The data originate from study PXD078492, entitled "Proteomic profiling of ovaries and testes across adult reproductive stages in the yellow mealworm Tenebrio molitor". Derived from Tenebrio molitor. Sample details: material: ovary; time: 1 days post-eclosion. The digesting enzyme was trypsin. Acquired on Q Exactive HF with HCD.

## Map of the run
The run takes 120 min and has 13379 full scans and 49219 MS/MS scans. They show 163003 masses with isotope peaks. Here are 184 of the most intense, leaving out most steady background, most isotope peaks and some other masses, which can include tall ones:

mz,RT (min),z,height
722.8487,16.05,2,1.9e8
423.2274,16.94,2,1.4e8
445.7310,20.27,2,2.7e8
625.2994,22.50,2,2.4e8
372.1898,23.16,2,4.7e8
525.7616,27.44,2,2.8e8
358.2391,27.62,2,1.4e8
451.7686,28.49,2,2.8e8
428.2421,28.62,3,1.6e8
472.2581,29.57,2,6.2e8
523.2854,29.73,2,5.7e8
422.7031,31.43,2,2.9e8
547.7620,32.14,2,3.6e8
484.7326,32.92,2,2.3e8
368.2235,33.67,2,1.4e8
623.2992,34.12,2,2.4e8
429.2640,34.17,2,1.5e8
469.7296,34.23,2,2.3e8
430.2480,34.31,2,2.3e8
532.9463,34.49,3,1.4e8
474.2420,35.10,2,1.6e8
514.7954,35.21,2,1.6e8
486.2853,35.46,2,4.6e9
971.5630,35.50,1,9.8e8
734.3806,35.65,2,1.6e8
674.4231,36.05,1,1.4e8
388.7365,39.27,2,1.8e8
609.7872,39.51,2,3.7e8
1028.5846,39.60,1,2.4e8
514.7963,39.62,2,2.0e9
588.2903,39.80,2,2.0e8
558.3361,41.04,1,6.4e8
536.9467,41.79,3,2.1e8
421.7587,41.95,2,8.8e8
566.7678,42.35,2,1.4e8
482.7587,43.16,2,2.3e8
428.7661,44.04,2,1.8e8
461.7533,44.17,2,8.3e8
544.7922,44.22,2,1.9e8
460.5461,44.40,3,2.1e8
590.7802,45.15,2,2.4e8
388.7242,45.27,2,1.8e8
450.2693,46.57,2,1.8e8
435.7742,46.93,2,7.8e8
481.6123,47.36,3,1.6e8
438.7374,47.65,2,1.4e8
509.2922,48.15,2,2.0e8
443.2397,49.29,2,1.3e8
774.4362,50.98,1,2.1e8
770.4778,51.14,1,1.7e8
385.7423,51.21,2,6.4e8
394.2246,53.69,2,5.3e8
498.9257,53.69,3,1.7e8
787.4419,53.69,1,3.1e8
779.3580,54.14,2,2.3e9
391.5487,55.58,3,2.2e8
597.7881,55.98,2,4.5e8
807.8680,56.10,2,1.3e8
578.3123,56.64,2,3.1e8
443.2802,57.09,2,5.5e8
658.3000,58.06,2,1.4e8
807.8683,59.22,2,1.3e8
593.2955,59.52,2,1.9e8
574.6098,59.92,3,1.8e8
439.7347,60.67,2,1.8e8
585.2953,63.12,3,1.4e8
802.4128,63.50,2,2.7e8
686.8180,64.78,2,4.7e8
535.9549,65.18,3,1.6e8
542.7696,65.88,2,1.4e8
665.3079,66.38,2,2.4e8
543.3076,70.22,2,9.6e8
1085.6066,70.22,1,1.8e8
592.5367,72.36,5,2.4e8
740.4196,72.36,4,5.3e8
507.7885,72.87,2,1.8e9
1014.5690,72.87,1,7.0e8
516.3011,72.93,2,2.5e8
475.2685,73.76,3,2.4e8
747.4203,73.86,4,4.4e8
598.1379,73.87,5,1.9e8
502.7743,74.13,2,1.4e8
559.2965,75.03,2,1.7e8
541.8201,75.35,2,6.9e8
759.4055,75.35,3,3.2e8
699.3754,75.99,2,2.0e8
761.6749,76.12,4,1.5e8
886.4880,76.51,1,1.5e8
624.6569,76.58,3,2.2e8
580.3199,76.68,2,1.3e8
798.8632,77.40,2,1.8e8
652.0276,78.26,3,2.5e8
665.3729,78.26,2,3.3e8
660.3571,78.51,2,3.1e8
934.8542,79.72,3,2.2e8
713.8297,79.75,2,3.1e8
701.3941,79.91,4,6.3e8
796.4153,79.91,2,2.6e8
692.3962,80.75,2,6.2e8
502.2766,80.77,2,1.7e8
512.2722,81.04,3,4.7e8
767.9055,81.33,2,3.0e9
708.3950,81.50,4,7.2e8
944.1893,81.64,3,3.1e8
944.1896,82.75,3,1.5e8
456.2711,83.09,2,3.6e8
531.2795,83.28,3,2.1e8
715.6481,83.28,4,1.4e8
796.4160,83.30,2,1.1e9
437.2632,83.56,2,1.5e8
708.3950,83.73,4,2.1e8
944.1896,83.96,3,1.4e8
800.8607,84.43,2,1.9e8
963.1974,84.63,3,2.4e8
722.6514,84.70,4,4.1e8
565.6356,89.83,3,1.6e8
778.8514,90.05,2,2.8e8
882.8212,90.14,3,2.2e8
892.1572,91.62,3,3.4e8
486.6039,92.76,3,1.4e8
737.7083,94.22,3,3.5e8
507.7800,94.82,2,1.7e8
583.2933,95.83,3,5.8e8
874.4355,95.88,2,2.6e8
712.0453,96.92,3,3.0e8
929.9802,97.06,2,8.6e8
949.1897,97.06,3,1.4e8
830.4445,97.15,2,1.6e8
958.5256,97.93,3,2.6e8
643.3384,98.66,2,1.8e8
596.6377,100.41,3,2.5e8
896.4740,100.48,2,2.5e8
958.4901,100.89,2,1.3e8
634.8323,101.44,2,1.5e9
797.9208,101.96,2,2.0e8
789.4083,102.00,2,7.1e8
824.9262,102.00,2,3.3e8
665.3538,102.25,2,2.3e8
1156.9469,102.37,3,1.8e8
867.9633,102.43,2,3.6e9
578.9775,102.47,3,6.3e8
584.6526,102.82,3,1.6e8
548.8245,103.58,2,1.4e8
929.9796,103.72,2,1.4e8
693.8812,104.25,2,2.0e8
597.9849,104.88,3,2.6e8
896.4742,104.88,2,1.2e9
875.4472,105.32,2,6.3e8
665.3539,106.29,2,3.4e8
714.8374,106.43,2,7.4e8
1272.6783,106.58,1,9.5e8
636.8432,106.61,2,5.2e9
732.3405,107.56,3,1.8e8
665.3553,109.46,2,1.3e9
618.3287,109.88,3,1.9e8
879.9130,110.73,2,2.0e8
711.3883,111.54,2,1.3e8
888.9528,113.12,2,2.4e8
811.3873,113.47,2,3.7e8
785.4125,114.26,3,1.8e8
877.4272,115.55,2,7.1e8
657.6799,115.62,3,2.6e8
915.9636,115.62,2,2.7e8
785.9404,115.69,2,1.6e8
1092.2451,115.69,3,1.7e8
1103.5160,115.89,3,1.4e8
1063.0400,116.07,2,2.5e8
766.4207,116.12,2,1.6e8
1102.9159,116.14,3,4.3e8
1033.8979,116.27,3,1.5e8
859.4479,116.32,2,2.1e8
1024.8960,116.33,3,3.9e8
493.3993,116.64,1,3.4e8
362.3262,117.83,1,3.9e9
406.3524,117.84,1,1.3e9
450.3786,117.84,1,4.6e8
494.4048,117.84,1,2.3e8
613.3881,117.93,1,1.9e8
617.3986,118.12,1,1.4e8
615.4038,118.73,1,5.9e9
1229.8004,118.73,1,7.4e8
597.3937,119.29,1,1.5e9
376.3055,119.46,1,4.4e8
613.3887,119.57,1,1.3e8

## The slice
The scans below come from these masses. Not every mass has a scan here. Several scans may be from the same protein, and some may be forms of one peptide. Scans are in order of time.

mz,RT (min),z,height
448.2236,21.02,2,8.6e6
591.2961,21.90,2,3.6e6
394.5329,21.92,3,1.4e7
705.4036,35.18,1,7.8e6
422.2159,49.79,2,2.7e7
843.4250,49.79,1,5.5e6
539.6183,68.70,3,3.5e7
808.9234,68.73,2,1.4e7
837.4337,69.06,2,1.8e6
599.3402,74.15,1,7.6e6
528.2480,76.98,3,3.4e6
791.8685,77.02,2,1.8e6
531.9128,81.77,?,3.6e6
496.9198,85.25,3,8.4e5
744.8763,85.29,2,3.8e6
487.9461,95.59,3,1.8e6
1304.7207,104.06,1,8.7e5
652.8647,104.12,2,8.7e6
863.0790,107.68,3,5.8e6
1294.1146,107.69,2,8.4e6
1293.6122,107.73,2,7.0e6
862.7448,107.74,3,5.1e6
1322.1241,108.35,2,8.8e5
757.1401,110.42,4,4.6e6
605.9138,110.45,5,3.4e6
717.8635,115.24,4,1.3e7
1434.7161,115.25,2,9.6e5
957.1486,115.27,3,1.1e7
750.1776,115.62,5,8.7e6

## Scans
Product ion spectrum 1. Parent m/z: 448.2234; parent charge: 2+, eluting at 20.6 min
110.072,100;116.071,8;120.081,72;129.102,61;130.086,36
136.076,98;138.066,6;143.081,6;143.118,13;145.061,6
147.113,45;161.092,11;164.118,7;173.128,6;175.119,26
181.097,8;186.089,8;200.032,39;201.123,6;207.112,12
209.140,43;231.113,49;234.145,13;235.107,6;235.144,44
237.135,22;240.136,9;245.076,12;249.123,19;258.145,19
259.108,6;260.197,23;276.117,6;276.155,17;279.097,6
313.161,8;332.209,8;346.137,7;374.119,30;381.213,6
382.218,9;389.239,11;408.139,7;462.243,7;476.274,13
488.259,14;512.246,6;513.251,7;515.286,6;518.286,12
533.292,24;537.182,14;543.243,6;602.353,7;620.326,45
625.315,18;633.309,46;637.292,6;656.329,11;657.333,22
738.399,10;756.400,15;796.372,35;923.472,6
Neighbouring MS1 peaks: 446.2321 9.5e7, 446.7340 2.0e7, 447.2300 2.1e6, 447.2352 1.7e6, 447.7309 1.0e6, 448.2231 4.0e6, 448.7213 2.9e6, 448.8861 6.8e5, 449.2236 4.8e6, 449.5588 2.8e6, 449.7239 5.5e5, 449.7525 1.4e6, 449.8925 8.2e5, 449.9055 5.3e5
Fragment annotation:
* 136.076 = imm. Y
* 129.102 = y1-H2O+
* 633.309 = y5+
* 147.113 = y1+
* 235.144 = a2+
* 130.086 = y1-NH3+
* 796.372 = y6+
* 374.119 = int. DEE
* 260.197 = y2+
* 537.182 = int. YDEE
* 518.286 = y4+
* 389.239 = y3+
* 408.139 = int. YDE
Call: VYDEEIK 98%
Protein: Apolipophorin (GEV33_014302, A0A8J6LD42)

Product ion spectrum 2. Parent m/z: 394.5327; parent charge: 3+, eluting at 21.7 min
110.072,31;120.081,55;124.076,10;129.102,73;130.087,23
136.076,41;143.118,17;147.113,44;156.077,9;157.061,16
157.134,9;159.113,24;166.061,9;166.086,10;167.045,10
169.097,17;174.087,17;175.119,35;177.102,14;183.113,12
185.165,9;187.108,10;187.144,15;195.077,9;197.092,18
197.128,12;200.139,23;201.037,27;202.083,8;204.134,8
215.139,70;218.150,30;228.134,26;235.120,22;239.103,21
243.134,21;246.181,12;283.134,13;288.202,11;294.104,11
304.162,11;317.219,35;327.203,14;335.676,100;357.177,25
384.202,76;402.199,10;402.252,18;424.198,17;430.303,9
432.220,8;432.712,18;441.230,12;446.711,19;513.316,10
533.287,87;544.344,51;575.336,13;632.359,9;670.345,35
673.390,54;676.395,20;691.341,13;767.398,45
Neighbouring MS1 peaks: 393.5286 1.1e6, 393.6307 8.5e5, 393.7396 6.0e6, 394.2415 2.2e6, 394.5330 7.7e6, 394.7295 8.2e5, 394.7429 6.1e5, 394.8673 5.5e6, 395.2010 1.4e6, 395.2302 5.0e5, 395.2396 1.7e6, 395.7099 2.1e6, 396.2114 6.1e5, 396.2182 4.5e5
Fragment annotation:
* 335.676 = y5++
* 533.287 = y4+
* 384.202 = y6++
* 767.398 = y6+
* 670.345 = y5+
* 175.119 = y1+
* 110.072 = imm. H
* 432.712 = y7-NH3++
* 174.087 = a2+
* 288.202 = y2+
* 202.083 = b2+
Call: NSVNPHMNIR 99%
Protein: Apolipophorin (GEV33_014302, A0A8J6LD42)

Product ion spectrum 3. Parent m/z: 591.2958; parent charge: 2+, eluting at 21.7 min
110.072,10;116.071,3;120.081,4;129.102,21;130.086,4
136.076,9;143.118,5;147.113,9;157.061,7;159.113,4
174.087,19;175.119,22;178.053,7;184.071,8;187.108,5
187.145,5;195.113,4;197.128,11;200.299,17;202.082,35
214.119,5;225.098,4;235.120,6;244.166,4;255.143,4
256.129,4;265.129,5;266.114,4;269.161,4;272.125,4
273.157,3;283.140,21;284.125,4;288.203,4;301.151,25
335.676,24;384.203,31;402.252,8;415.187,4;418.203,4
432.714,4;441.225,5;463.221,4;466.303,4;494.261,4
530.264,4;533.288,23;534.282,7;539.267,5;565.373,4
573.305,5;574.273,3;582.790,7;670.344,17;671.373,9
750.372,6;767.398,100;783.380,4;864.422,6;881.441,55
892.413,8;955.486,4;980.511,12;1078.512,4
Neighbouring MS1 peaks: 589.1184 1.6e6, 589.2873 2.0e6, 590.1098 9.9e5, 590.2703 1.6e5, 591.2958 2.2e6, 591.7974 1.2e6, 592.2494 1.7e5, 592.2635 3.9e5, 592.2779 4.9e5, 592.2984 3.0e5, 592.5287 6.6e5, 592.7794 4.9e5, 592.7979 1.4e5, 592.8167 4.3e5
The same neutral mass as scan 2, in a different charge state and at about the same time. Recurring here: scan 2's b2+, y1+, y2+, y4+, y5+, y5++, y6+ and y6++.
Fragment annotation:
* 767.398 = y6+
* 881.441 = y7+
* 202.082 = b2+
* 384.203 = y6++
* 301.151 = b3+
* 335.676 = y5++
* 533.288 = y4+
* 175.119 = y1+
* 283.140 = b3-H2O+
* 174.087 = a2+
* 670.344 = y5+
* 980.511 = y8+
* 110.072 = imm. H
* 184.071 = b2-H2O+
* 235.120 = int. PH
* 750.372 = y6-NH3+
* 864.422 = y7-NH3+
* 441.225 = y7++
* 187.108 = int. SV
* 214.119 = int. VN
* 159.113 = int. SV-CO
* 288.203 = y2+
* 284.125 = b3-NH3+
* 432.714 = y7-NH3++
* 273.157 = a3+
Call: NSVNPHMNIR 99%
Protein: Apolipophorin (GEV33_014302, A0A8J6LD42)

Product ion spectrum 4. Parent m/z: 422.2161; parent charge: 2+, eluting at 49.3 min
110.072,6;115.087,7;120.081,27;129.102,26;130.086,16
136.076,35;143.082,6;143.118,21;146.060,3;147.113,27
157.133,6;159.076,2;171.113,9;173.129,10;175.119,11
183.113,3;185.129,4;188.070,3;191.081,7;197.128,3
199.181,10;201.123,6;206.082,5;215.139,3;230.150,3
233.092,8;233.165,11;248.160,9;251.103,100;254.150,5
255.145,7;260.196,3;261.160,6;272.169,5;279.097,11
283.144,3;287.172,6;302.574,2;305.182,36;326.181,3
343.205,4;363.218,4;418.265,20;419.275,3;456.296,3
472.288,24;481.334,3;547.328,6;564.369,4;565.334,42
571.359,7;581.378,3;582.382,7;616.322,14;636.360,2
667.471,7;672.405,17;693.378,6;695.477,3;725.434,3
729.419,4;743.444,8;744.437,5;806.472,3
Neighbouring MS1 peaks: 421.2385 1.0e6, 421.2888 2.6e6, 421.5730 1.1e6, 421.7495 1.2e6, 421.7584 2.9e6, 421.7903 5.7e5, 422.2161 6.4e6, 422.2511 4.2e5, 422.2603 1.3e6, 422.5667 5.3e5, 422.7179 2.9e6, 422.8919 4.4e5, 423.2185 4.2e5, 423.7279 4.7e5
Fragment annotation:
* 251.103 = a2+
* 565.334 = y5+
* 305.182 = y3+
* 136.076 = imm. Y
* 147.113 = y1+
* 120.081 = imm. F
* 129.102 = y1-H2O+
* 143.118 = int. IG-CO
* 418.265 = y4+
* 130.086 = y1-NH3+
* 233.165 = int. FI-CO
* 279.097 = b2+
* 171.113 = int. IG
* 248.160 = y2+
* 287.172 = y3-H2O+
* 261.160 = int. FI
* 547.328 = y5-H2O+
* 201.123 = y4-NH3++
* 230.150 = y2-H2O+
* 159.076 = int. GT
Call: DYFIGTK 99%
Protein: Apolipophorin (GEV33_014302, A0A8J6LD42)

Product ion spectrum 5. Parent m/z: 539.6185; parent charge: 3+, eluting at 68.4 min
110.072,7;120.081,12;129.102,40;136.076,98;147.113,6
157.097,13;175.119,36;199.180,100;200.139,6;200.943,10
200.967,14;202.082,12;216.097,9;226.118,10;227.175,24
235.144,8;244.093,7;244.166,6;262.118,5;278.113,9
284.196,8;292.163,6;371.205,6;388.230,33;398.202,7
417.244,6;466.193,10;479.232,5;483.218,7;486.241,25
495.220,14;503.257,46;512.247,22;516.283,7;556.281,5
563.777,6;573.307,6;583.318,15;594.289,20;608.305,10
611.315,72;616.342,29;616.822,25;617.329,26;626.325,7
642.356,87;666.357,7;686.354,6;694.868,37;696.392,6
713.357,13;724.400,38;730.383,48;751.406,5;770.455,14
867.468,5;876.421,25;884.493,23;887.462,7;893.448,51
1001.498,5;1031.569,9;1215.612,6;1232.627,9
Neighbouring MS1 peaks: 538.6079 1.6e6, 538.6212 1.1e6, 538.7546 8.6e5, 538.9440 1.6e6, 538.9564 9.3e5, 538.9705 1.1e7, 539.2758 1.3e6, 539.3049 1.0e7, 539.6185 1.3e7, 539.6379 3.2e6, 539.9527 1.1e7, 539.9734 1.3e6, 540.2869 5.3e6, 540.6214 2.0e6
Fragment annotation:
* 136.076 = imm. Y
* 611.315 = b6+
* 893.448 = y7+
* 730.383 = y6+
* 503.257 = y4+
* 724.400 = b7+
* 175.119 = y1+
* 388.230 = y3+
* 616.342 = y5+
* 876.421 = y7-NH3+
* 512.247 = b5+
* 594.289 = b6-NH3+
* 583.318 = a6+
* 495.220 = b5-NH3+
* 713.357 = y6-NH3+
* 278.113 = int. YN
* 887.462 = b8+
* 398.202 = b4+
* 371.205 = y3-NH3+
* 1001.498 = b9+
Call: KGPDNVIYNLDNVR 99%
Protein: Apolipophorin (GEV33_014302, A0A8J6LD42)
Apparently also in the isolation window: LIGVSNFNKPQIER, charge 3, m/z 538.97; its peaks: b2+ 227.175, b3+ 284.196, y3+ 417.244, y5+ 642.356, y6+ 770.455, y7+ 884.493, y8+ 1031.569

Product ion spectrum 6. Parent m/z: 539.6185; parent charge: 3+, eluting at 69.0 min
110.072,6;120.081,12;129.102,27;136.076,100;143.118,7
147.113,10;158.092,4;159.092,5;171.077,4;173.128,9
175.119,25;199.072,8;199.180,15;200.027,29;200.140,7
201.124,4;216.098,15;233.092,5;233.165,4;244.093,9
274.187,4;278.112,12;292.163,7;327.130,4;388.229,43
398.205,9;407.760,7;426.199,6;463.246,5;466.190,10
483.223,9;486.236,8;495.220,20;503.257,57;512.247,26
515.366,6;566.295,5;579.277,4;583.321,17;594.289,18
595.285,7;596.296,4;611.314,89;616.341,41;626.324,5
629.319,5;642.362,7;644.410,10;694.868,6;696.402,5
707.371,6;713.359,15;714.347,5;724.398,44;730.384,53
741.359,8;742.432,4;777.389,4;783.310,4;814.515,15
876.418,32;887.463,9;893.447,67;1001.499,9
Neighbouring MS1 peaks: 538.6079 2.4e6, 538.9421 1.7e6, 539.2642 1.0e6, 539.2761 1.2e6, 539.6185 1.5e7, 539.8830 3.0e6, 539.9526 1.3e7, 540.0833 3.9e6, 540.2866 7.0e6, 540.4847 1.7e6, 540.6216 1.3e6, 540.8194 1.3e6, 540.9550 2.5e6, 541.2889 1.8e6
Same precursor as scan 5. The peaks in common include scan 5's b8+, b9+, y1+, y3+, y4+, y5+, y6+ and y7+.
Fragment annotation:
* 136.076 = imm. Y
* 611.314 = b6+
* 893.447 = y7+
* 503.257 = y4+
* 730.384 = y6+
* 724.398 = b7+
* 388.229 = y3+
* 616.341 = y5+
* 876.418 = y7-NH3+
* 512.247 = b5+
* 175.119 = y1+
* 495.220 = b5-NH3+
* 594.289 = b6-NH3+
* 583.321 = a6+
* 713.359 = y6-NH3+
* 278.112 = int. YN
* 1001.499 = b9+
* 887.463 = b8+
* 398.205 = b4+
* 486.236 = y4-NH3+
* 426.199 = int. PDNV
* 707.371 = b7-NH3+
* 696.402 = a7+
* 274.187 = y2+
* 327.130 = int. PDN
* 158.092 = y1-NH3+
Call: KGPDNVIYNLDNVR 99%
Protein: Apolipophorin (GEV33_014302, A0A8J6LD42)

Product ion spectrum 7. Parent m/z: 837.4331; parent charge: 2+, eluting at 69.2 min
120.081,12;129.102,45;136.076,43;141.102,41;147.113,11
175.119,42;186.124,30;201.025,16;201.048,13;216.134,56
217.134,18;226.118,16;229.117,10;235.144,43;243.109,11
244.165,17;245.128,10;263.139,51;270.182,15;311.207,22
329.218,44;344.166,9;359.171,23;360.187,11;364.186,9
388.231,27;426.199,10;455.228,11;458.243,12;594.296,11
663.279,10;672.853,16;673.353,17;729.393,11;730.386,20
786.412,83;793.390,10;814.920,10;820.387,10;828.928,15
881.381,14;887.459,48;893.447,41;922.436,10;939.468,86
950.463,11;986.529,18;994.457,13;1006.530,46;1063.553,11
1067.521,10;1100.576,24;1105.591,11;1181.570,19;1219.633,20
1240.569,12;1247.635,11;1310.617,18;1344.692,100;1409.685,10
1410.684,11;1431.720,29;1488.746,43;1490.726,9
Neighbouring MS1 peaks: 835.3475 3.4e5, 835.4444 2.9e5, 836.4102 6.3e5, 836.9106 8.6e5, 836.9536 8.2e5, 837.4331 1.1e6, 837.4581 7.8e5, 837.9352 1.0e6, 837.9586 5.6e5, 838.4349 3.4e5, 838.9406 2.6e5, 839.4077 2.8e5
Relative to scan 5, the neutral mass is about 57.02 Da heavier. Recurring here: that scan's y1+, y3+, y6+ and y7+. Shifted by that mass: that scan's b4+ to 455.228.
Fragment annotation:
* 1006.530 = y8+
* 136.076 = imm. Y
* 1488.746 = y13+
* 175.119 = y1+
* 893.447 = y7+
* 186.124 = b1+
* 1431.720 = y12+
* 388.231 = y3+
* 1219.633 = y10+
* 730.386 = y6+
* 226.118 = b2-NH3+
* 828.928 = parent-NH3++
* 1105.591 = y9+
* 455.228 = b4+
* 426.199 = int. PDNV
Call: (cam)-KGPDNVIYNLDNVR 75% or K(cam)GPDNVIYNLDNVR 10% or something unlisted 15%
The doubt is over which residue is modified.
Protein: Apolipophorin (GEV33_014302, A0A8J6LD42)

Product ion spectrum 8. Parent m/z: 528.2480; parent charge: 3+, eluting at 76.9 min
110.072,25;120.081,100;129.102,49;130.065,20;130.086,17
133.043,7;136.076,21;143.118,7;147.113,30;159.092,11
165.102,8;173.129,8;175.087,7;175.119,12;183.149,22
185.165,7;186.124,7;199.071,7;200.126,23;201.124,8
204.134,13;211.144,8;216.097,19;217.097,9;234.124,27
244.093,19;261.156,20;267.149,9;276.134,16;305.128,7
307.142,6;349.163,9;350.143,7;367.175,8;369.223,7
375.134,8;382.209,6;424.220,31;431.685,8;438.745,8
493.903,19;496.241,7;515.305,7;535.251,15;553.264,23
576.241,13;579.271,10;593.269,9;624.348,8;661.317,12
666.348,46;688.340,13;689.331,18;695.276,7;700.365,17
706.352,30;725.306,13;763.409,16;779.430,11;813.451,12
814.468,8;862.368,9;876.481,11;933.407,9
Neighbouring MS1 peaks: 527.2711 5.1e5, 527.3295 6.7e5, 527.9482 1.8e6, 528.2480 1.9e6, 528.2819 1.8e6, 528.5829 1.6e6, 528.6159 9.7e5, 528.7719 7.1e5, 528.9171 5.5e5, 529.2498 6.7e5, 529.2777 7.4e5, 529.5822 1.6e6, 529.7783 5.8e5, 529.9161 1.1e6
Fragment annotation:
* 120.081 = imm. F
* 129.102 = y1-H2O+
* 147.113 = y1+
* 234.124 = a2+
* 110.072 = imm. H
* 130.086 = y1-NH3+
* 535.251 = b10-H2O++
* 725.306 = y7+
* 661.317 = y12++
* 579.271 = y11-NH3++
* 933.407 = y9+
* 862.368 = y8+
* 431.685 = y8++
* 496.241 = y4+
* 175.087 = y3++
Call: NFFQIAHGGDFSDK 99%
Protein: Apolipophorin (GEV33_014302, A0A8J6LD42)
Apparently also in the isolation window: QTHPELPILEYGGK, charge 3, m/z 527.95; its peaks: y2+ 204.134, y3+ 261.156, b3+ 367.175, y4+ 424.220, y5+ 553.264, b5+ 593.269, y6+ 666.348, b6+ 706.352, y7+ 779.430, y8+ 876.481

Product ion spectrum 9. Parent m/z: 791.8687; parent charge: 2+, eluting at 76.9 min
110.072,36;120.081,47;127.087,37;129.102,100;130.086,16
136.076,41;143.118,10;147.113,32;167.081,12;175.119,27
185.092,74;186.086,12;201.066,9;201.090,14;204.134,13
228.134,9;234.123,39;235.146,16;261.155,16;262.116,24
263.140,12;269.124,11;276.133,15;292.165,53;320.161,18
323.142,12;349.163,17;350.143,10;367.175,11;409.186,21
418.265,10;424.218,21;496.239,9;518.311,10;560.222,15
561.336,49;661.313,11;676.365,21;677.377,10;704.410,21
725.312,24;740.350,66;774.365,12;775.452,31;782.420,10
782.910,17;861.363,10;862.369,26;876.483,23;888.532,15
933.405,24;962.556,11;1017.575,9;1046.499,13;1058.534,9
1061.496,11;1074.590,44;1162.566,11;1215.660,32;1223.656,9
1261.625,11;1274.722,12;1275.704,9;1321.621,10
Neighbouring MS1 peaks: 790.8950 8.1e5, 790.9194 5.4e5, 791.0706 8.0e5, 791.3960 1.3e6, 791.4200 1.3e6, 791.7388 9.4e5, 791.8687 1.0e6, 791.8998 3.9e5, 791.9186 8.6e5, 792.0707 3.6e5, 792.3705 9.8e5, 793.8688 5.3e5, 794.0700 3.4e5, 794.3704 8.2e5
The same neutral mass as scan 8, in a different charge state and at about the same time. Recurring here: scan 8's y1+, y4+, y7+, y8+ and y9+.
Fragment annotation:
* 129.102 = y1-H2O+
* 120.081 = imm. F
* 234.123 = a2+
* 110.072 = imm. H
* 147.113 = y1+
* 862.369 = y8+
* 725.312 = y7+
* 262.116 = b2+
* 933.405 = y9+
* 409.186 = b3+
* 130.086 = y1-NH3+
* 1046.499 = y10+
* 661.313 = b12++
* 1321.621 = b12+
* 496.239 = y4+
Call: NFFQIAHGGDFSDK 99%
Protein: Apolipophorin (GEV33_014302, A0A8J6LD42)

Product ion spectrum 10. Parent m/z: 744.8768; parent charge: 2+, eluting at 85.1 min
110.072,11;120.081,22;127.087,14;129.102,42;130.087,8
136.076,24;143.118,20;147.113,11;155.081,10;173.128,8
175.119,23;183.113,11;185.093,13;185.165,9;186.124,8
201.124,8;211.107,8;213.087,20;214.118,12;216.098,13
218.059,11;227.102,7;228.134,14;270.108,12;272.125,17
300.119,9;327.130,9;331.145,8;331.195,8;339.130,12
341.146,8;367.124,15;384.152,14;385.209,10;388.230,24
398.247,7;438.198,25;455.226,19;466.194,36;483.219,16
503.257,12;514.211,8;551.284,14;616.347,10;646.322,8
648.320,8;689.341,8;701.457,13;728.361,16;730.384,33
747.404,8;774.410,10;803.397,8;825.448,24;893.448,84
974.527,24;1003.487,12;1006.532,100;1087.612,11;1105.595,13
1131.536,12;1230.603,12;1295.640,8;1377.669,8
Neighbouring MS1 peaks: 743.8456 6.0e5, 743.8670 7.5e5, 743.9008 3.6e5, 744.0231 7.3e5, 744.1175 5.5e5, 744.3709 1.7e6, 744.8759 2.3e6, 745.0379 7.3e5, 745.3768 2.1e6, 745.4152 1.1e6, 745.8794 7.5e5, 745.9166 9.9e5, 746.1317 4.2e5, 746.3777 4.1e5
Against scan 5, this peptide measures about 128.09 Da lighter. The peaks in common include scan 5's y1+, y3+, y4+, y5+, y6+ and y7+. Moved by the same mass: scan 5's b4+ to 270.108 (b3+ here), b5+ to 384.152 (b4+ here), b6+ to 483.219 (b5+ here).
Fragment annotation:
* 1006.532 = y8+
* 893.448 = y7+
* 466.194 = b5-NH3+
* 730.384 = y6+
* 136.076 = imm. Y
* 388.230 = y3+
* 175.119 = y1+
* 213.087 = int. PD
* 455.226 = a5+
* 483.219 = b5+
* 367.124 = b4-NH3+
* 384.152 = b4+
* 127.087 = a2+
* 228.134 = int. NL
* 1105.595 = y9+
* 185.093 = int. PD-CO
* 503.257 = y4+
* 270.108 = b3+
* 214.118 = int. NV
* 155.081 = b2+
* 616.347 = y5+
* 327.130 = int. PDN
* 186.124 = int. NV-CO
Call: GPDNVIYNLDNVR 99%
Protein: Apolipophorin (GEV33_014302, A0A8J6LD42)

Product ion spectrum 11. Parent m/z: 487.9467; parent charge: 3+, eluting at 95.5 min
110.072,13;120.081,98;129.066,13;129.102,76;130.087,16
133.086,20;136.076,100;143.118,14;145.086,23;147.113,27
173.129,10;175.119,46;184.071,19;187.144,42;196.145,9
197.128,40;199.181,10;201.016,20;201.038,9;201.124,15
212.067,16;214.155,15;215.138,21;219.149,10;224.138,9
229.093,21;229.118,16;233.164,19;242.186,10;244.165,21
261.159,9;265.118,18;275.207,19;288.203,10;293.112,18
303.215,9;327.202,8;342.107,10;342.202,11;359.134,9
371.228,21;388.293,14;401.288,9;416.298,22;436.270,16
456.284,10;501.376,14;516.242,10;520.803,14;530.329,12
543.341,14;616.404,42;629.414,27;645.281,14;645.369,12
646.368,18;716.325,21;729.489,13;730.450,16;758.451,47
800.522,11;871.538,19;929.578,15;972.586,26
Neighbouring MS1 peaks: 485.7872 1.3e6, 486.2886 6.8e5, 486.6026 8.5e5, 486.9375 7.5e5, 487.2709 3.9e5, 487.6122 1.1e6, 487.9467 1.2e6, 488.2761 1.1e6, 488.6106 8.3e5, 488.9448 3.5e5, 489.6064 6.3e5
Fragment annotation:
* 120.081 = imm. F
* 758.451 = y6+
* 175.119 = y1+
* 629.414 = y5+
* 972.586 = y8+
* 416.298 = y3+
* 229.093 = b2+
* 871.538 = y7+
* 436.270 = y7++
* 212.067 = b2-NH3+
* 543.341 = y9++
* 303.215 = y2+
* 359.134 = b3-NH3+
* 327.202 = int. NVL
Call: NNFLTLENVLKR at M+1 99%
Protein: Apolipophorin (GEV33_014302, A0A8J6LD42)

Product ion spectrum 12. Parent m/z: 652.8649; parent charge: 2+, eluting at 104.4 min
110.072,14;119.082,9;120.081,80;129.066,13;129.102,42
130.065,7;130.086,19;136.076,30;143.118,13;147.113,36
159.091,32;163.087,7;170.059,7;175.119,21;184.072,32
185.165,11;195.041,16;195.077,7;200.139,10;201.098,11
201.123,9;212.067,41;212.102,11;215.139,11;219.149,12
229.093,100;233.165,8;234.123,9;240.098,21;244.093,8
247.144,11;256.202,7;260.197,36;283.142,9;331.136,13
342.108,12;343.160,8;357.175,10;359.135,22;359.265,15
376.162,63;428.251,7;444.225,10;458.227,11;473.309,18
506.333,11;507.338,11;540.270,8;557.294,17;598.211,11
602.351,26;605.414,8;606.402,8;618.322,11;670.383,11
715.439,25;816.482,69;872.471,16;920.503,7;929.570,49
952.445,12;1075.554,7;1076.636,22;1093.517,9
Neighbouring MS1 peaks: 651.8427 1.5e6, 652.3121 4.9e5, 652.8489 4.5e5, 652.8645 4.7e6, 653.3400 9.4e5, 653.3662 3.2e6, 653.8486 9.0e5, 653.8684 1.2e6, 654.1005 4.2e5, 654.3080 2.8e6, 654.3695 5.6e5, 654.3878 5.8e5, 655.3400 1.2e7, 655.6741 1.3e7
Fragment annotation:
* 229.093 = b2+
* 120.081 = imm. F
* 816.482 = y7+
* 376.162 = b3+
* 929.570 = y8+
* 129.102 = y1-H2O+
* 212.067 = b2-NH3+
* 147.113 = y1+
* 260.197 = y2+
* 602.351 = y5+
* 715.439 = y6+
* 359.135 = b3-NH3+
* 1076.636 = y9+
* 130.086 = y1-NH3+
* 473.309 = y4+
* 359.265 = y3+
* 201.098 = a2+
* 458.227 = int. TLEN
* 215.139 = int. LT
* 357.175 = int. LEN
* 343.160 = int. ENV
* 244.093 = int. EN
Call: NNFLTLENVLK 99%
Protein: Apolipophorin (GEV33_014302, A0A8J6LD42)

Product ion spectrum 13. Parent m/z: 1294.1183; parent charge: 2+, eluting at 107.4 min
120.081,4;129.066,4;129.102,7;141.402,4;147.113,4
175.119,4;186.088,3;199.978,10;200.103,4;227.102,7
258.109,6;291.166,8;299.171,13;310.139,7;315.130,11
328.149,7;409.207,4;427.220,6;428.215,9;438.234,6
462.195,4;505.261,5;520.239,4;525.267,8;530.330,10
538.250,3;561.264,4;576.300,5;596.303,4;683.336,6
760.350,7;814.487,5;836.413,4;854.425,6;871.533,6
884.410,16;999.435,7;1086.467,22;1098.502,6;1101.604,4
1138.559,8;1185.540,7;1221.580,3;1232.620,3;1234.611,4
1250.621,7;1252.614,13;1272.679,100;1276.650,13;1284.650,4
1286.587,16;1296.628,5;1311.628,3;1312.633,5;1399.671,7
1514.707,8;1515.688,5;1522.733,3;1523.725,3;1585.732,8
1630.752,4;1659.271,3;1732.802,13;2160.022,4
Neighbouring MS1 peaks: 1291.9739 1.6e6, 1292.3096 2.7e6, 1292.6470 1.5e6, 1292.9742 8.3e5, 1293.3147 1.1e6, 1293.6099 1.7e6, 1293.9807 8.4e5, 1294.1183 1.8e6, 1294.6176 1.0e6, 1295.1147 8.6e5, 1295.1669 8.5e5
Fragment annotation:
* 1086.467 = y12+
* 1286.587 = y14+
* 884.410 = y10+
* 299.171 = b3+
* 1732.802 = y18+
* 315.130 = int. GQE
* 428.215 = b4+
* 1585.732 = y17+
* 525.267 = b5+
* 1514.707 = y16+
* 291.166 = y3+
* 129.102 = y1-H2O+
* 310.139 = int. PET-H2O
* 1185.540 = y13+
* 1399.671 = y15+
* 999.435 = y11+
* 328.149 = int. PET
* 427.220 = int. PETV
* 854.425 = b8+
* 438.234 = y4+
* 683.336 = y7+
* 120.081 = imm. F
* 147.113 = y1+
* 836.413 = b8-H2O+
* 596.303 = y6+
Call: LGQEPETVFADITVSDGGSSASFSGK at M+1 99%
Protein: Apolipophorin (GEV33_014302, A0A8J6LD42)

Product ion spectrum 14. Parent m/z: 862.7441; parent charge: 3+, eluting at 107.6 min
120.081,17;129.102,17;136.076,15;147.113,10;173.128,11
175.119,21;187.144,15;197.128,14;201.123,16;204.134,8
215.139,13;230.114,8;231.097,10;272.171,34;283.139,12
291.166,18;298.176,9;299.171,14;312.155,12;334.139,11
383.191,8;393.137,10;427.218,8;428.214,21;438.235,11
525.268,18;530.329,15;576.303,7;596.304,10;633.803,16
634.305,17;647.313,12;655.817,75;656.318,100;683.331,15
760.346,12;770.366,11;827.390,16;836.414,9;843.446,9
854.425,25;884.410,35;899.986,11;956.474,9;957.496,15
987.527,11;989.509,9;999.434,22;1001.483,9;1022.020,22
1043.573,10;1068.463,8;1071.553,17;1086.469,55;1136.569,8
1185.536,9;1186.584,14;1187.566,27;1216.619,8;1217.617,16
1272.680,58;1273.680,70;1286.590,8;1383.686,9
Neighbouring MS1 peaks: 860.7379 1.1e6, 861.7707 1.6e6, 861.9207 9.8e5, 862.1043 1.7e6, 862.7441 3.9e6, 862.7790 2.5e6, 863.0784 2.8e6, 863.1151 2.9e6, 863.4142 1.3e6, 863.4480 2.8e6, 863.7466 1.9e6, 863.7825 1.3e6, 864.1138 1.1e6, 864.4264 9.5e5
Fragment annotation:
* 1086.469 = y12+
* 884.410 = y10+
* 1187.566 = b11+
* 854.425 = b8+
* 999.434 = y11+
* 428.214 = b4+
* 291.166 = y3+
* 525.268 = b5+
* 120.081 = imm. F
* 129.102 = y1-H2O+
* 827.390 = y9+
* 683.331 = y7+
* 299.171 = b3+
* 334.139 = int. FAD
* 438.235 = y4+
* 770.366 = y8+
* 147.113 = y1+
* 596.304 = y6+
* 1185.536 = y13+
* 836.414 = b8-H2O+
* 1383.686 = b13-H2O+
* 1286.590 = y14+
* 1068.463 = y12-H2O+
* 427.218 = int. PETV
* 204.134 = y2+
Call: LGQEPETVFADITVSDGGSSASFSGK 99%
Protein: Apolipophorin (GEV33_014302, A0A8J6LD42)

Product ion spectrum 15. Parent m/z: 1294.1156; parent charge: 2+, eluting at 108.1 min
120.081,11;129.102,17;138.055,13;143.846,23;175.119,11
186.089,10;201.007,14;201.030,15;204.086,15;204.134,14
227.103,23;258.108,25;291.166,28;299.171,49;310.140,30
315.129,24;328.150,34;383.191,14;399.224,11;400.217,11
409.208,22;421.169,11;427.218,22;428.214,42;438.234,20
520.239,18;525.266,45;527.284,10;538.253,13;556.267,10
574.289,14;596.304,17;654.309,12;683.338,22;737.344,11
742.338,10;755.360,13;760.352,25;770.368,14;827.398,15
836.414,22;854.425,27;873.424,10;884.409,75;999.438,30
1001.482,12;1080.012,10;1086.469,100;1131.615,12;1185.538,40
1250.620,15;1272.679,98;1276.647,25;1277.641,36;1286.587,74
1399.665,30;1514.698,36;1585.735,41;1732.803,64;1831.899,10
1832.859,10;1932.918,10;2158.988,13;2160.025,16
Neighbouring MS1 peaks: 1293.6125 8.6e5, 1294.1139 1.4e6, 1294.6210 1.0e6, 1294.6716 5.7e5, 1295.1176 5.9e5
Fragment annotation:
* 1086.469 = y12+
* 884.409 = y10+
* 1286.587 = y14+
* 1732.803 = y18+
* 299.171 = b3+
* 525.266 = b5+
* 428.214 = b4+
* 1585.735 = y17+
* 1185.538 = y13+
* 1514.698 = y16+
* 328.150 = int. PET
* 310.140 = int. PET-H2O
* 999.438 = y11+
* 1399.665 = y15+
* 291.166 = y3+
* 854.425 = b8+
* 258.108 = int. QE
* 315.129 = int. GQE
* 227.103 = int. EP
* 683.338 = y7+
* 427.218 = int. PETV
* 836.414 = b8-H2O+
* 438.234 = y4+
* 129.102 = y1-H2O+
* 596.304 = y6+
* 204.134 = y2+
* 770.368 = y8+
* 574.289 = int. PETVF
* 755.360 = b7+
* 654.309 = b6+
* 400.217 = a4+
* 737.344 = b7-H2O+
* 120.081 = imm. F
* 186.089 = int. GQ
* 1080.012 = y22++
* 1932.918 = y20+
Call: LGQEPETVFADITVSDGGSSASFSGK at M+1 99%
Protein: Apolipophorin (GEV33_014302, A0A8J6LD42)

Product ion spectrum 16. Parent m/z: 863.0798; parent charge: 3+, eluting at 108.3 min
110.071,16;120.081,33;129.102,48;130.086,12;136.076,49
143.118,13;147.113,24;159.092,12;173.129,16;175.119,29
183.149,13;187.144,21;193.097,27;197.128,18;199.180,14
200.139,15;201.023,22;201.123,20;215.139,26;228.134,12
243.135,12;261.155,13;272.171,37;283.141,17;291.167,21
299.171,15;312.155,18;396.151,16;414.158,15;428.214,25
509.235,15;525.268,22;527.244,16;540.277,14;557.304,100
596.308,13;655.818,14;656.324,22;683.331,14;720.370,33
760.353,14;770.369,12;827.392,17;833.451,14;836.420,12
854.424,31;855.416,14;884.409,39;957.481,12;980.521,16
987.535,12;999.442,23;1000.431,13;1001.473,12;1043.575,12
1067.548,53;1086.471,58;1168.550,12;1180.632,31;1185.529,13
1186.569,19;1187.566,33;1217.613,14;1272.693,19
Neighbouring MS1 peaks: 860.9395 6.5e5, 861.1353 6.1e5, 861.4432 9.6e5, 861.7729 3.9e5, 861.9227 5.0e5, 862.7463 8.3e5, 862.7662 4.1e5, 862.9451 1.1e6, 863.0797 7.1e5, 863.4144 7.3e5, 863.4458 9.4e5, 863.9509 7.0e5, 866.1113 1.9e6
Fragment annotation:
* 1086.471 = y12+
* 129.102 = y1-H2O+
* 884.409 = y10+
* 120.081 = imm. F
* 1187.566 = b11+
* 854.424 = b8+
* 428.214 = b4+
* 147.113 = y1+
* 999.442 = y11+
* 525.268 = b5+
* 291.167 = y3+
* 827.392 = y9+
* 299.171 = b3+
* 683.331 = y7+
* 143.118 = a2+
* 1185.529 = y13+
* 596.308 = y6+
* 770.369 = y8+
* 836.420 = b8-H2O+
* 130.086 = y1-NH3+
Call: LGQEPETVFADITVSDGGSSASFSGK at M+1 99%
Protein: Apolipophorin (GEV33_014302, A0A8J6LD42)

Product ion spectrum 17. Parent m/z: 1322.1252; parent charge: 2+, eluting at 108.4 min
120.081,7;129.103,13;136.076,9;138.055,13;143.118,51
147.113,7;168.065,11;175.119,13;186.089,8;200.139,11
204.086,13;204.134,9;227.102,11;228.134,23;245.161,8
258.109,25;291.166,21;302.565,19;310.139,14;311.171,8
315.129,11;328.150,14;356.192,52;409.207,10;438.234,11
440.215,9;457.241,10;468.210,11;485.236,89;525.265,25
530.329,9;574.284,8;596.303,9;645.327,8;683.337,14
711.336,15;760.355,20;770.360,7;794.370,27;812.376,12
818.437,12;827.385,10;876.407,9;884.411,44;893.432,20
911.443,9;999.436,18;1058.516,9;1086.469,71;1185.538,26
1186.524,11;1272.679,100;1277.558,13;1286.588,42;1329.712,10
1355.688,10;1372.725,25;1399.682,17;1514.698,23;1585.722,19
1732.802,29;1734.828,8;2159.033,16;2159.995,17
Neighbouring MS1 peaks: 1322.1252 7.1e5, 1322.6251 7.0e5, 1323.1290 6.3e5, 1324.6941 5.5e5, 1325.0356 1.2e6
Against scan 14, this peptide measures about 57.03 Da heavier. The peaks in common include scan 14's y7+, y8+, y9+, y10+, y11+, y12+, y13+ and y14+. Shifted by that mass: that scan's b3+ to 356.192, b4+ to 485.236, b8+ to 911.443.
Fragment annotation:
* 485.236 = b4+
* 1086.469 = y12+
* 356.192 = b3+
* 143.118 = a1+
* 884.411 = y10+
* 1286.588 = y14+
* 1732.802 = y18+
* 794.370 = b7-H2O+
* 1185.538 = y13+
* 258.109 = int. QE
* 525.265 = y5+
* 228.134 = b2+
* 1514.698 = y16+
* 291.166 = y3+
* 893.432 = b8-H2O+
* 1585.722 = y17+
* 999.436 = y11+
* 1399.682 = y15+
* 2159.033 = y22+
* 711.336 = b6+
* 683.337 = y7+
* 328.150 = int. PET
* 310.139 = int. PET-H2O
* 129.103 = y1-H2O+
* 812.376 = b7+
* 315.129 = int. GQE
* 438.234 = y4+
* 200.139 = a2+
* 468.210 = b4-NH3+
* 227.102 = int. EP
* 827.385 = y9+
* 457.241 = a4+
* 596.303 = y6+
* 204.134 = y2+
* 1058.516 = b9+
* 911.443 = b8+
* 645.327 = int. PETVFA
* 574.284 = int. PETVF
* 186.089 = int. GQ
* 147.113 = y1+
* 770.360 = y8+
* 120.081 = imm. F
Call: (cam)-LGQEPETVFADITVSDGGSSASFSGK 70% or something unlisted 30%
Protein: Apolipophorin (GEV33_014302, A0A8J6LD42), if the peptide is right

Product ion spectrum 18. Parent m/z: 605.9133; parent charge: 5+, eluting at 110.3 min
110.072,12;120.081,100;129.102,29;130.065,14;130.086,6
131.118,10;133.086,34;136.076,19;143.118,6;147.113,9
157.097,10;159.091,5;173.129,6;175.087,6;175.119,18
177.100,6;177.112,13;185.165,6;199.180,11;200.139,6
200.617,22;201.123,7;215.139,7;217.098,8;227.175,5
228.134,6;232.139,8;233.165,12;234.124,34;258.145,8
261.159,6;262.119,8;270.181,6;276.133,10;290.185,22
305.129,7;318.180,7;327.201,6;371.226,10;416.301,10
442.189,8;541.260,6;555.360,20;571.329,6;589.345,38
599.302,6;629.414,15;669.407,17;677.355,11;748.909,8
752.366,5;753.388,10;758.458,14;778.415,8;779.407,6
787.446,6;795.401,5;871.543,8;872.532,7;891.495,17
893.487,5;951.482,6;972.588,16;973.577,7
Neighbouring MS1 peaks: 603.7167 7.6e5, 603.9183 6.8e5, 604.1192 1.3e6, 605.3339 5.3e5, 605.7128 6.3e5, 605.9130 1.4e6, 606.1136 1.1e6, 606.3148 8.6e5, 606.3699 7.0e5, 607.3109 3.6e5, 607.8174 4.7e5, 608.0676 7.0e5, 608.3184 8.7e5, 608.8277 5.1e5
Fragment annotation:
* 120.081 = imm. F
* 234.124 = a2+
* 175.119 = y1+
* 972.588 = y8+
* 629.414 = y5+
* 758.458 = y6+
* 110.072 = imm. H
* 416.301 = y3+
* 871.543 = y7+
* 262.119 = b2+
* 200.139 = y3-NH3++
Call: NFFQIAHGGDFSDKNNFLTLENVLKR at M+1 90%
Protein: Apolipophorin (GEV33_014302, A0A8J6LD42)

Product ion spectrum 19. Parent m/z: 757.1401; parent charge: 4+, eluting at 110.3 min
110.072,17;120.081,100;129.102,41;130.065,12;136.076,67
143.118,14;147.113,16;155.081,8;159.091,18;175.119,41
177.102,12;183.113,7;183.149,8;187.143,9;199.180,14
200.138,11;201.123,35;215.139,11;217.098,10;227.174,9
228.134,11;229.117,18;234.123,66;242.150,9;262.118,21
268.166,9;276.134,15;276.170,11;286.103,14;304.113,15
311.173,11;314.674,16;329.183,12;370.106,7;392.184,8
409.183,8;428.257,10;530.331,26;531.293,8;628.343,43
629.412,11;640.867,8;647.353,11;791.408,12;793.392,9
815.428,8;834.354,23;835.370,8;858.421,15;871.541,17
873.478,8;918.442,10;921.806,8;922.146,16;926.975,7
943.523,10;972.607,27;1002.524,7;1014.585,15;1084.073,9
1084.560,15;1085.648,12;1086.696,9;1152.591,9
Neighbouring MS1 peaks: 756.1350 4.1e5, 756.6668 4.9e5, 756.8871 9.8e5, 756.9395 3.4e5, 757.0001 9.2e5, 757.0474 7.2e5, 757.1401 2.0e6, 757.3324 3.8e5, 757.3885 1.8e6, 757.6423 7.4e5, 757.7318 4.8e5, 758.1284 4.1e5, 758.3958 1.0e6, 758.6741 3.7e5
Fragment annotation:
* 120.081 = imm. F
* 234.123 = a2+
* 175.119 = y1+
* 262.118 = b2+
* 871.541 = y7+
* 110.072 = imm. H
* 922.146 = y24+++ isotope
* 858.421 = b7+
* 1085.648 = y9+
* 200.138 = y3-NH3++
* 629.412 = y5+
* 1152.591 = y20++
* 1084.073 = y19++
* 921.806 = y24+++
* 409.183 = b3+
Call: NFFQIAHGGDFSDKNNFLTLENVLKR at M+1 85% or something unlisted 15%
Protein: Apolipophorin (GEV33_014302, A0A8J6LD42)

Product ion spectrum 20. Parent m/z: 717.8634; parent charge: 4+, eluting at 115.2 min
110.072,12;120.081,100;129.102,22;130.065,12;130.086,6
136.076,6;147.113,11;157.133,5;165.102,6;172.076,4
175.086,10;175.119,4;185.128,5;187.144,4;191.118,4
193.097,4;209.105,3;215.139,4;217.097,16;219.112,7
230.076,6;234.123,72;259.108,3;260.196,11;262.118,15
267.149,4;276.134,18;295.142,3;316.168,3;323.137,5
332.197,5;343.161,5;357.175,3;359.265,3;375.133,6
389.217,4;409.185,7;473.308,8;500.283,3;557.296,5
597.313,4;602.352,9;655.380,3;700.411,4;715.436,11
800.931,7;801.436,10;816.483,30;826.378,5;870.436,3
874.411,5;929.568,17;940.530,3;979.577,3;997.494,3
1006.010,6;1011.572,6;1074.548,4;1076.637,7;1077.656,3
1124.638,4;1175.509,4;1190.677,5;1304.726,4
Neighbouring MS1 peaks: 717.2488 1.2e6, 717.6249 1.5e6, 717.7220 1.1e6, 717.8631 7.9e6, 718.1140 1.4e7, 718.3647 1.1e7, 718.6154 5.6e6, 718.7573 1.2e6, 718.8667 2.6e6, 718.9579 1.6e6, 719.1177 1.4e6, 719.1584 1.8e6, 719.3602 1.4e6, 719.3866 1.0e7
Compared with scan 9, this peptide measures about 1285.70 Da heavier. Shared peaks include scan 9's b2+, b3+ and y1+.
Fragment annotation:
* 120.081 = imm. F
* 234.123 = a2+
* 816.483 = y7+
* 129.102 = y1-H2O+
* 276.134 = int. FQ
* 929.568 = y8+
* 262.118 = b2+
* 110.072 = imm. H
* 147.113 = y1+
* 260.196 = y2+
* 715.436 = y6+
* 602.352 = y5+
* 473.308 = y4+
* 409.185 = b3+
* 1076.637 = y9+
* 1006.010 = y18++
* 130.086 = y1-NH3+
* 230.076 = int. GGD
* 1190.677 = y10+
* 185.128 = int. IA
* 343.161 = int. ENV
* 157.133 = int. IA-CO
* 187.144 = int. LT-CO
* 1304.726 = y11+
* 389.217 = int. FQI
* 215.139 = int. LT
* 267.149 = int. FF-CO
* 1074.548 = y19++
* 209.105 = int. AH
* 357.175 = int. LEN
* 359.265 = y3+
* 997.494 = y18-NH3++
* 295.142 = int. FF
Call: NFFQIAHGGDFSDKNNFLTLENVLK 99%
Protein: Apolipophorin (GEV33_014302, A0A8J6LD42)

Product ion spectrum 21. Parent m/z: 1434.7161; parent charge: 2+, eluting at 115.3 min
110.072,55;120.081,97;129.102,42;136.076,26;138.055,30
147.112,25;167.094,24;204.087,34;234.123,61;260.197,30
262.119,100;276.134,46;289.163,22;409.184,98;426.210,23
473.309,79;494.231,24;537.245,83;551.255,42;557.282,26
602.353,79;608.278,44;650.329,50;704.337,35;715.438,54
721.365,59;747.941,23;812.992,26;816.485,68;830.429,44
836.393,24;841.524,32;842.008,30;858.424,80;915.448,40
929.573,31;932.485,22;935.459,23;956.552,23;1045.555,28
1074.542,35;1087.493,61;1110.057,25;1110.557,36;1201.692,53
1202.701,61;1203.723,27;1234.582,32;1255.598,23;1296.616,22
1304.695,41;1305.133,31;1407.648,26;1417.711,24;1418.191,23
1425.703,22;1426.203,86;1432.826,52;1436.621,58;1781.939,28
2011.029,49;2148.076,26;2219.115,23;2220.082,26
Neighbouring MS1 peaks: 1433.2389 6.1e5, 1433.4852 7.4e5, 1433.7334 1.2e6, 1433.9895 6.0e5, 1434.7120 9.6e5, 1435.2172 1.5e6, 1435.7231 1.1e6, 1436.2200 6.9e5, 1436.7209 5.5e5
The same neutral mass as scan 20, in a different charge state and at about the same time. Shared peaks include that scan's y1+, y2+, y4+, y5+, y6+, y7+, y8+ and y19++.
Fragment annotation:
* 262.119 = b2+
* 409.184 = b3+
* 120.081 = imm. F
* 1426.203 = parent-NH3++
* 537.245 = b4+
* 858.424 = b7+
* 473.309 = y4+
* 602.353 = y5+
* 816.485 = y7+
* 234.123 = a2+
* 1087.493 = b10+
* 721.365 = b6+
* 1436.621 = b13+
* 110.072 = imm. H
* 715.438 = y6+
* 1432.826 = y12+
* 650.329 = b5+
* 2011.029 = y18+
* 276.134 = int. FQ
* 830.429 = a7+
* 129.102 = y1-H2O+
* 915.448 = b8+
* 1110.557 = y20++ isotope
* 1074.542 = y19++
* 704.337 = b6-NH3+
* 1234.582 = b11+
* 1305.133 = b23++
* 929.573 = y8+
* 260.197 = y2+
* 1781.939 = y15+
* 2148.076 = y19+
* 147.112 = y1+
* 1110.057 = y20++
* 2219.115 = y20+
* 1255.598 = b22++
* 1425.703 = parent-H2O++
* 1296.616 = b23-NH3++
Call: NFFQIAHGGDFSDKNNFLTLENVLK 99%
Protein: Apolipophorin (GEV33_014302, A0A8J6LD42)

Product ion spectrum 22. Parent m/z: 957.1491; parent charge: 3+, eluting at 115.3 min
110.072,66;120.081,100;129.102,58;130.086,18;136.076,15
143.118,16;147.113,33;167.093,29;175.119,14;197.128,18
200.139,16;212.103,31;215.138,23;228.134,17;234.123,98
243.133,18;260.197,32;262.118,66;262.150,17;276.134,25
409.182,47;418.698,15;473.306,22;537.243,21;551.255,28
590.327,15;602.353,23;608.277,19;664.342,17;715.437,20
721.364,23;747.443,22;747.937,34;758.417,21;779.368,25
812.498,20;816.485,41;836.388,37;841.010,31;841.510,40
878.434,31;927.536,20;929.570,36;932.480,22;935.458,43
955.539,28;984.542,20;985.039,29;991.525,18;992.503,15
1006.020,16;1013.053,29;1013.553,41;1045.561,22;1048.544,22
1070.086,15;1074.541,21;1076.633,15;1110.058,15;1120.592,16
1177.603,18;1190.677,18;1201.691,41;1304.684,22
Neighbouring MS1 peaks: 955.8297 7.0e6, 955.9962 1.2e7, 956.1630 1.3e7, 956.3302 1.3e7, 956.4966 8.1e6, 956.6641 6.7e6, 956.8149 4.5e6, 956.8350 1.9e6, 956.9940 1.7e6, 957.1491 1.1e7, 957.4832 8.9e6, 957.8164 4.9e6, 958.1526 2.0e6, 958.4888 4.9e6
Fragment annotation:
* 120.081 = imm. F
* 234.123 = a2+
* 110.072 = imm. H
* 262.118 = b2+
* 129.102 = y1-H2O+
* 409.182 = b3+
* 816.485 = y7+
* 929.570 = y8+
* 147.113 = y1+
* 260.197 = y2+
* 276.134 = int. FQ
* 602.353 = y5+
* 721.364 = b6+
* 215.138 = int. LT
* 473.306 = y4+
* 1074.541 = y19++
* 537.243 = b4+
* 715.437 = y6+
* 130.086 = y1-NH3+
* 243.133 = int. LE
* 197.128 = int. LT-H2O
* 1190.677 = y10+
* 1006.020 = y18++
* 1076.633 = y9+
* 1110.058 = y20++
Call: NFFQIAHGGDFSDKNNFLTLENVLK at M+1 99%
Protein: Apolipophorin (GEV33_014302, A0A8J6LD42)

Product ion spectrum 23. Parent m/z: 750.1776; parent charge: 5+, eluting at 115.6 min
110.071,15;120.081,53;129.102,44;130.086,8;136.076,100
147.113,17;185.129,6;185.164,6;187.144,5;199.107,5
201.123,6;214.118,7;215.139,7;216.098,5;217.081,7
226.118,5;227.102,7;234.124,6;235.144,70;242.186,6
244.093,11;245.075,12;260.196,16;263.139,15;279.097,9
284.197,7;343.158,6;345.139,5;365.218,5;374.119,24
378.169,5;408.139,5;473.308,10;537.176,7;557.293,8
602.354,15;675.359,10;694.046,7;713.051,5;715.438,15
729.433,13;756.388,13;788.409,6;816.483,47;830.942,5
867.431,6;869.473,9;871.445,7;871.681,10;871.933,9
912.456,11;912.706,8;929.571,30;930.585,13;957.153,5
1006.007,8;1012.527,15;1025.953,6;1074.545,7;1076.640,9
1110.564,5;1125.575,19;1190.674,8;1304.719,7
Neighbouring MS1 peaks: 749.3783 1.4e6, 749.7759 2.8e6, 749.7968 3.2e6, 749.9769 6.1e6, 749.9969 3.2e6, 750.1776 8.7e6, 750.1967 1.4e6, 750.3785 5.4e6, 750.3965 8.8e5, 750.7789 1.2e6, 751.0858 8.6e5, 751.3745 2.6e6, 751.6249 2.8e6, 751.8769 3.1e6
Fragment annotation:
* 136.076 = imm. Y
* 235.144 = a2+
* 120.081 = imm. F
* 816.483 = y7+
* 129.102 = y1-H2O+
* 929.571 = y8+
* 374.119 = int. DEE
* 147.113 = y1+
* 260.196 = y2+
* 110.071 = imm. H
* 602.354 = y5+
* 263.139 = b2+
* 715.438 = y6+
* 245.075 = int. DE
* 244.093 = int. EN
* 473.308 = y4+
* 1076.640 = y9+
* 279.097 = int. YD
* 1006.007 = y18++
* 1190.674 = y10+
* 130.086 = y1-NH3+
* 215.139 = int. LT
* 1074.545 = y19++
* 217.081 = int. DE-CO
* 214.118 = int. NV
* 1304.719 = y11+
* 343.158 = int. ENV
* 242.186 = y2-H2O+
* 185.129 = int. IA
* 187.144 = int. LT-CO
* 216.098 = int. EN-CO
* 378.169 = b3+
* 408.139 = int. YDE
Call: VYDEEIKNFFQIAHGGDFSDKNNFLTLENVLK at M+2 85% or something unlisted 15%
Protein: Apolipophorin (GEV33_014302, A0A8J6LD42)

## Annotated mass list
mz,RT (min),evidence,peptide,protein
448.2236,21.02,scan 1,VYDEEIK,Apolipophorin (A0A8J6LD42)
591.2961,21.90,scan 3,NSVNPHMNIR,Apolipophorin (A0A8J6LD42)
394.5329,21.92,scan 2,NSVNPHMNIR,Apolipophorin (A0A8J6LD42)
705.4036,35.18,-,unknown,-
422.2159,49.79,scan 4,DYFIGTK,Apolipophorin (A0A8J6LD42)
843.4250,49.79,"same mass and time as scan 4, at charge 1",DYFIGTK,Apolipophorin (A0A8J6LD42)
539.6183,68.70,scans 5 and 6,KGPDNVIYNLDNVR,Apolipophorin (A0A8J6LD42)
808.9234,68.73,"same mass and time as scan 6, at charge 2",KGPDNVIYNLDNVR,Apolipophorin (A0A8J6LD42)
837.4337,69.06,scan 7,(cam)-KGPDNVIYNLDNVR (site uncertain),Apolipophorin (A0A8J6LD42)
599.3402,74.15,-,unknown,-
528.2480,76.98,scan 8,NFFQIAHGGDFSDK,Apolipophorin (A0A8J6LD42)
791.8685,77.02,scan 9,NFFQIAHGGDFSDK,Apolipophorin (A0A8J6LD42)
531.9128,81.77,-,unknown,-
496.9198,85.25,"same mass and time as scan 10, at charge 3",GPDNVIYNLDNVR,Apolipophorin (A0A8J6LD42)
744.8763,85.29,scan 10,GPDNVIYNLDNVR,Apolipophorin (A0A8J6LD42)
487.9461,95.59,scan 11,NNFLTLENVLKR at M+1,Apolipophorin (A0A8J6LD42)
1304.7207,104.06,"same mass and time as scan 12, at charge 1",NNFLTLENVLK,Apolipophorin (A0A8J6LD42)
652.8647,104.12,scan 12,NNFLTLENVLK,Apolipophorin (A0A8J6LD42)
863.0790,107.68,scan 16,LGQEPETVFADITVSDGGSSASFSGK at M+1,Apolipophorin (A0A8J6LD42)
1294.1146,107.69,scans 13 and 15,LGQEPETVFADITVSDGGSSASFSGK at M+1,Apolipophorin (A0A8J6LD42)
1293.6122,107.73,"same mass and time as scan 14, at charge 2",LGQEPETVFADITVSDGGSSASFSGK,Apolipophorin (A0A8J6LD42)
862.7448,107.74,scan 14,LGQEPETVFADITVSDGGSSASFSGK,Apolipophorin (A0A8J6LD42)
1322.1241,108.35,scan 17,(cam)-LGQEPETVFADITVSDGGSSASFSGK (uncertain),"Apolipophorin (A0A8J6LD42), if the peptide is right"
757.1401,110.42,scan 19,NFFQIAHGGDFSDKNNFLTLENVLKR at M+1,Apolipophorin (A0A8J6LD42)
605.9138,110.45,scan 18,NFFQIAHGGDFSDKNNFLTLENVLKR at M+1,Apolipophorin (A0A8J6LD42)
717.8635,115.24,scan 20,NFFQIAHGGDFSDKNNFLTLENVLK,Apolipophorin (A0A8J6LD42)
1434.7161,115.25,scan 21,NFFQIAHGGDFSDKNNFLTLENVLK,Apolipophorin (A0A8J6LD42)
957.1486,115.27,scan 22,NFFQIAHGGDFSDKNNFLTLENVLK at M+1,Apolipophorin (A0A8J6LD42)
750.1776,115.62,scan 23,VYDEEIKNFFQIAHGGDFSDKNNFLTLENVLK at M+2,Apolipophorin (A0A8J6LD42)

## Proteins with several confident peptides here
- Scans 1, 2, 3, 4, 5, 6, 7, 8, 9, 10, 11, 12, 13, 14, 15, 16, 18, 19, 20, 21, 22 and 23: 12 peptides of Apolipophorin (GEV33_014302, A0A8J6LD42). These scans cover residues 1121-1134, 1149-1174, 1190-1199, 1207-1239 and 1243-1249 of its 3355 residues. Scan 17 may belong here too.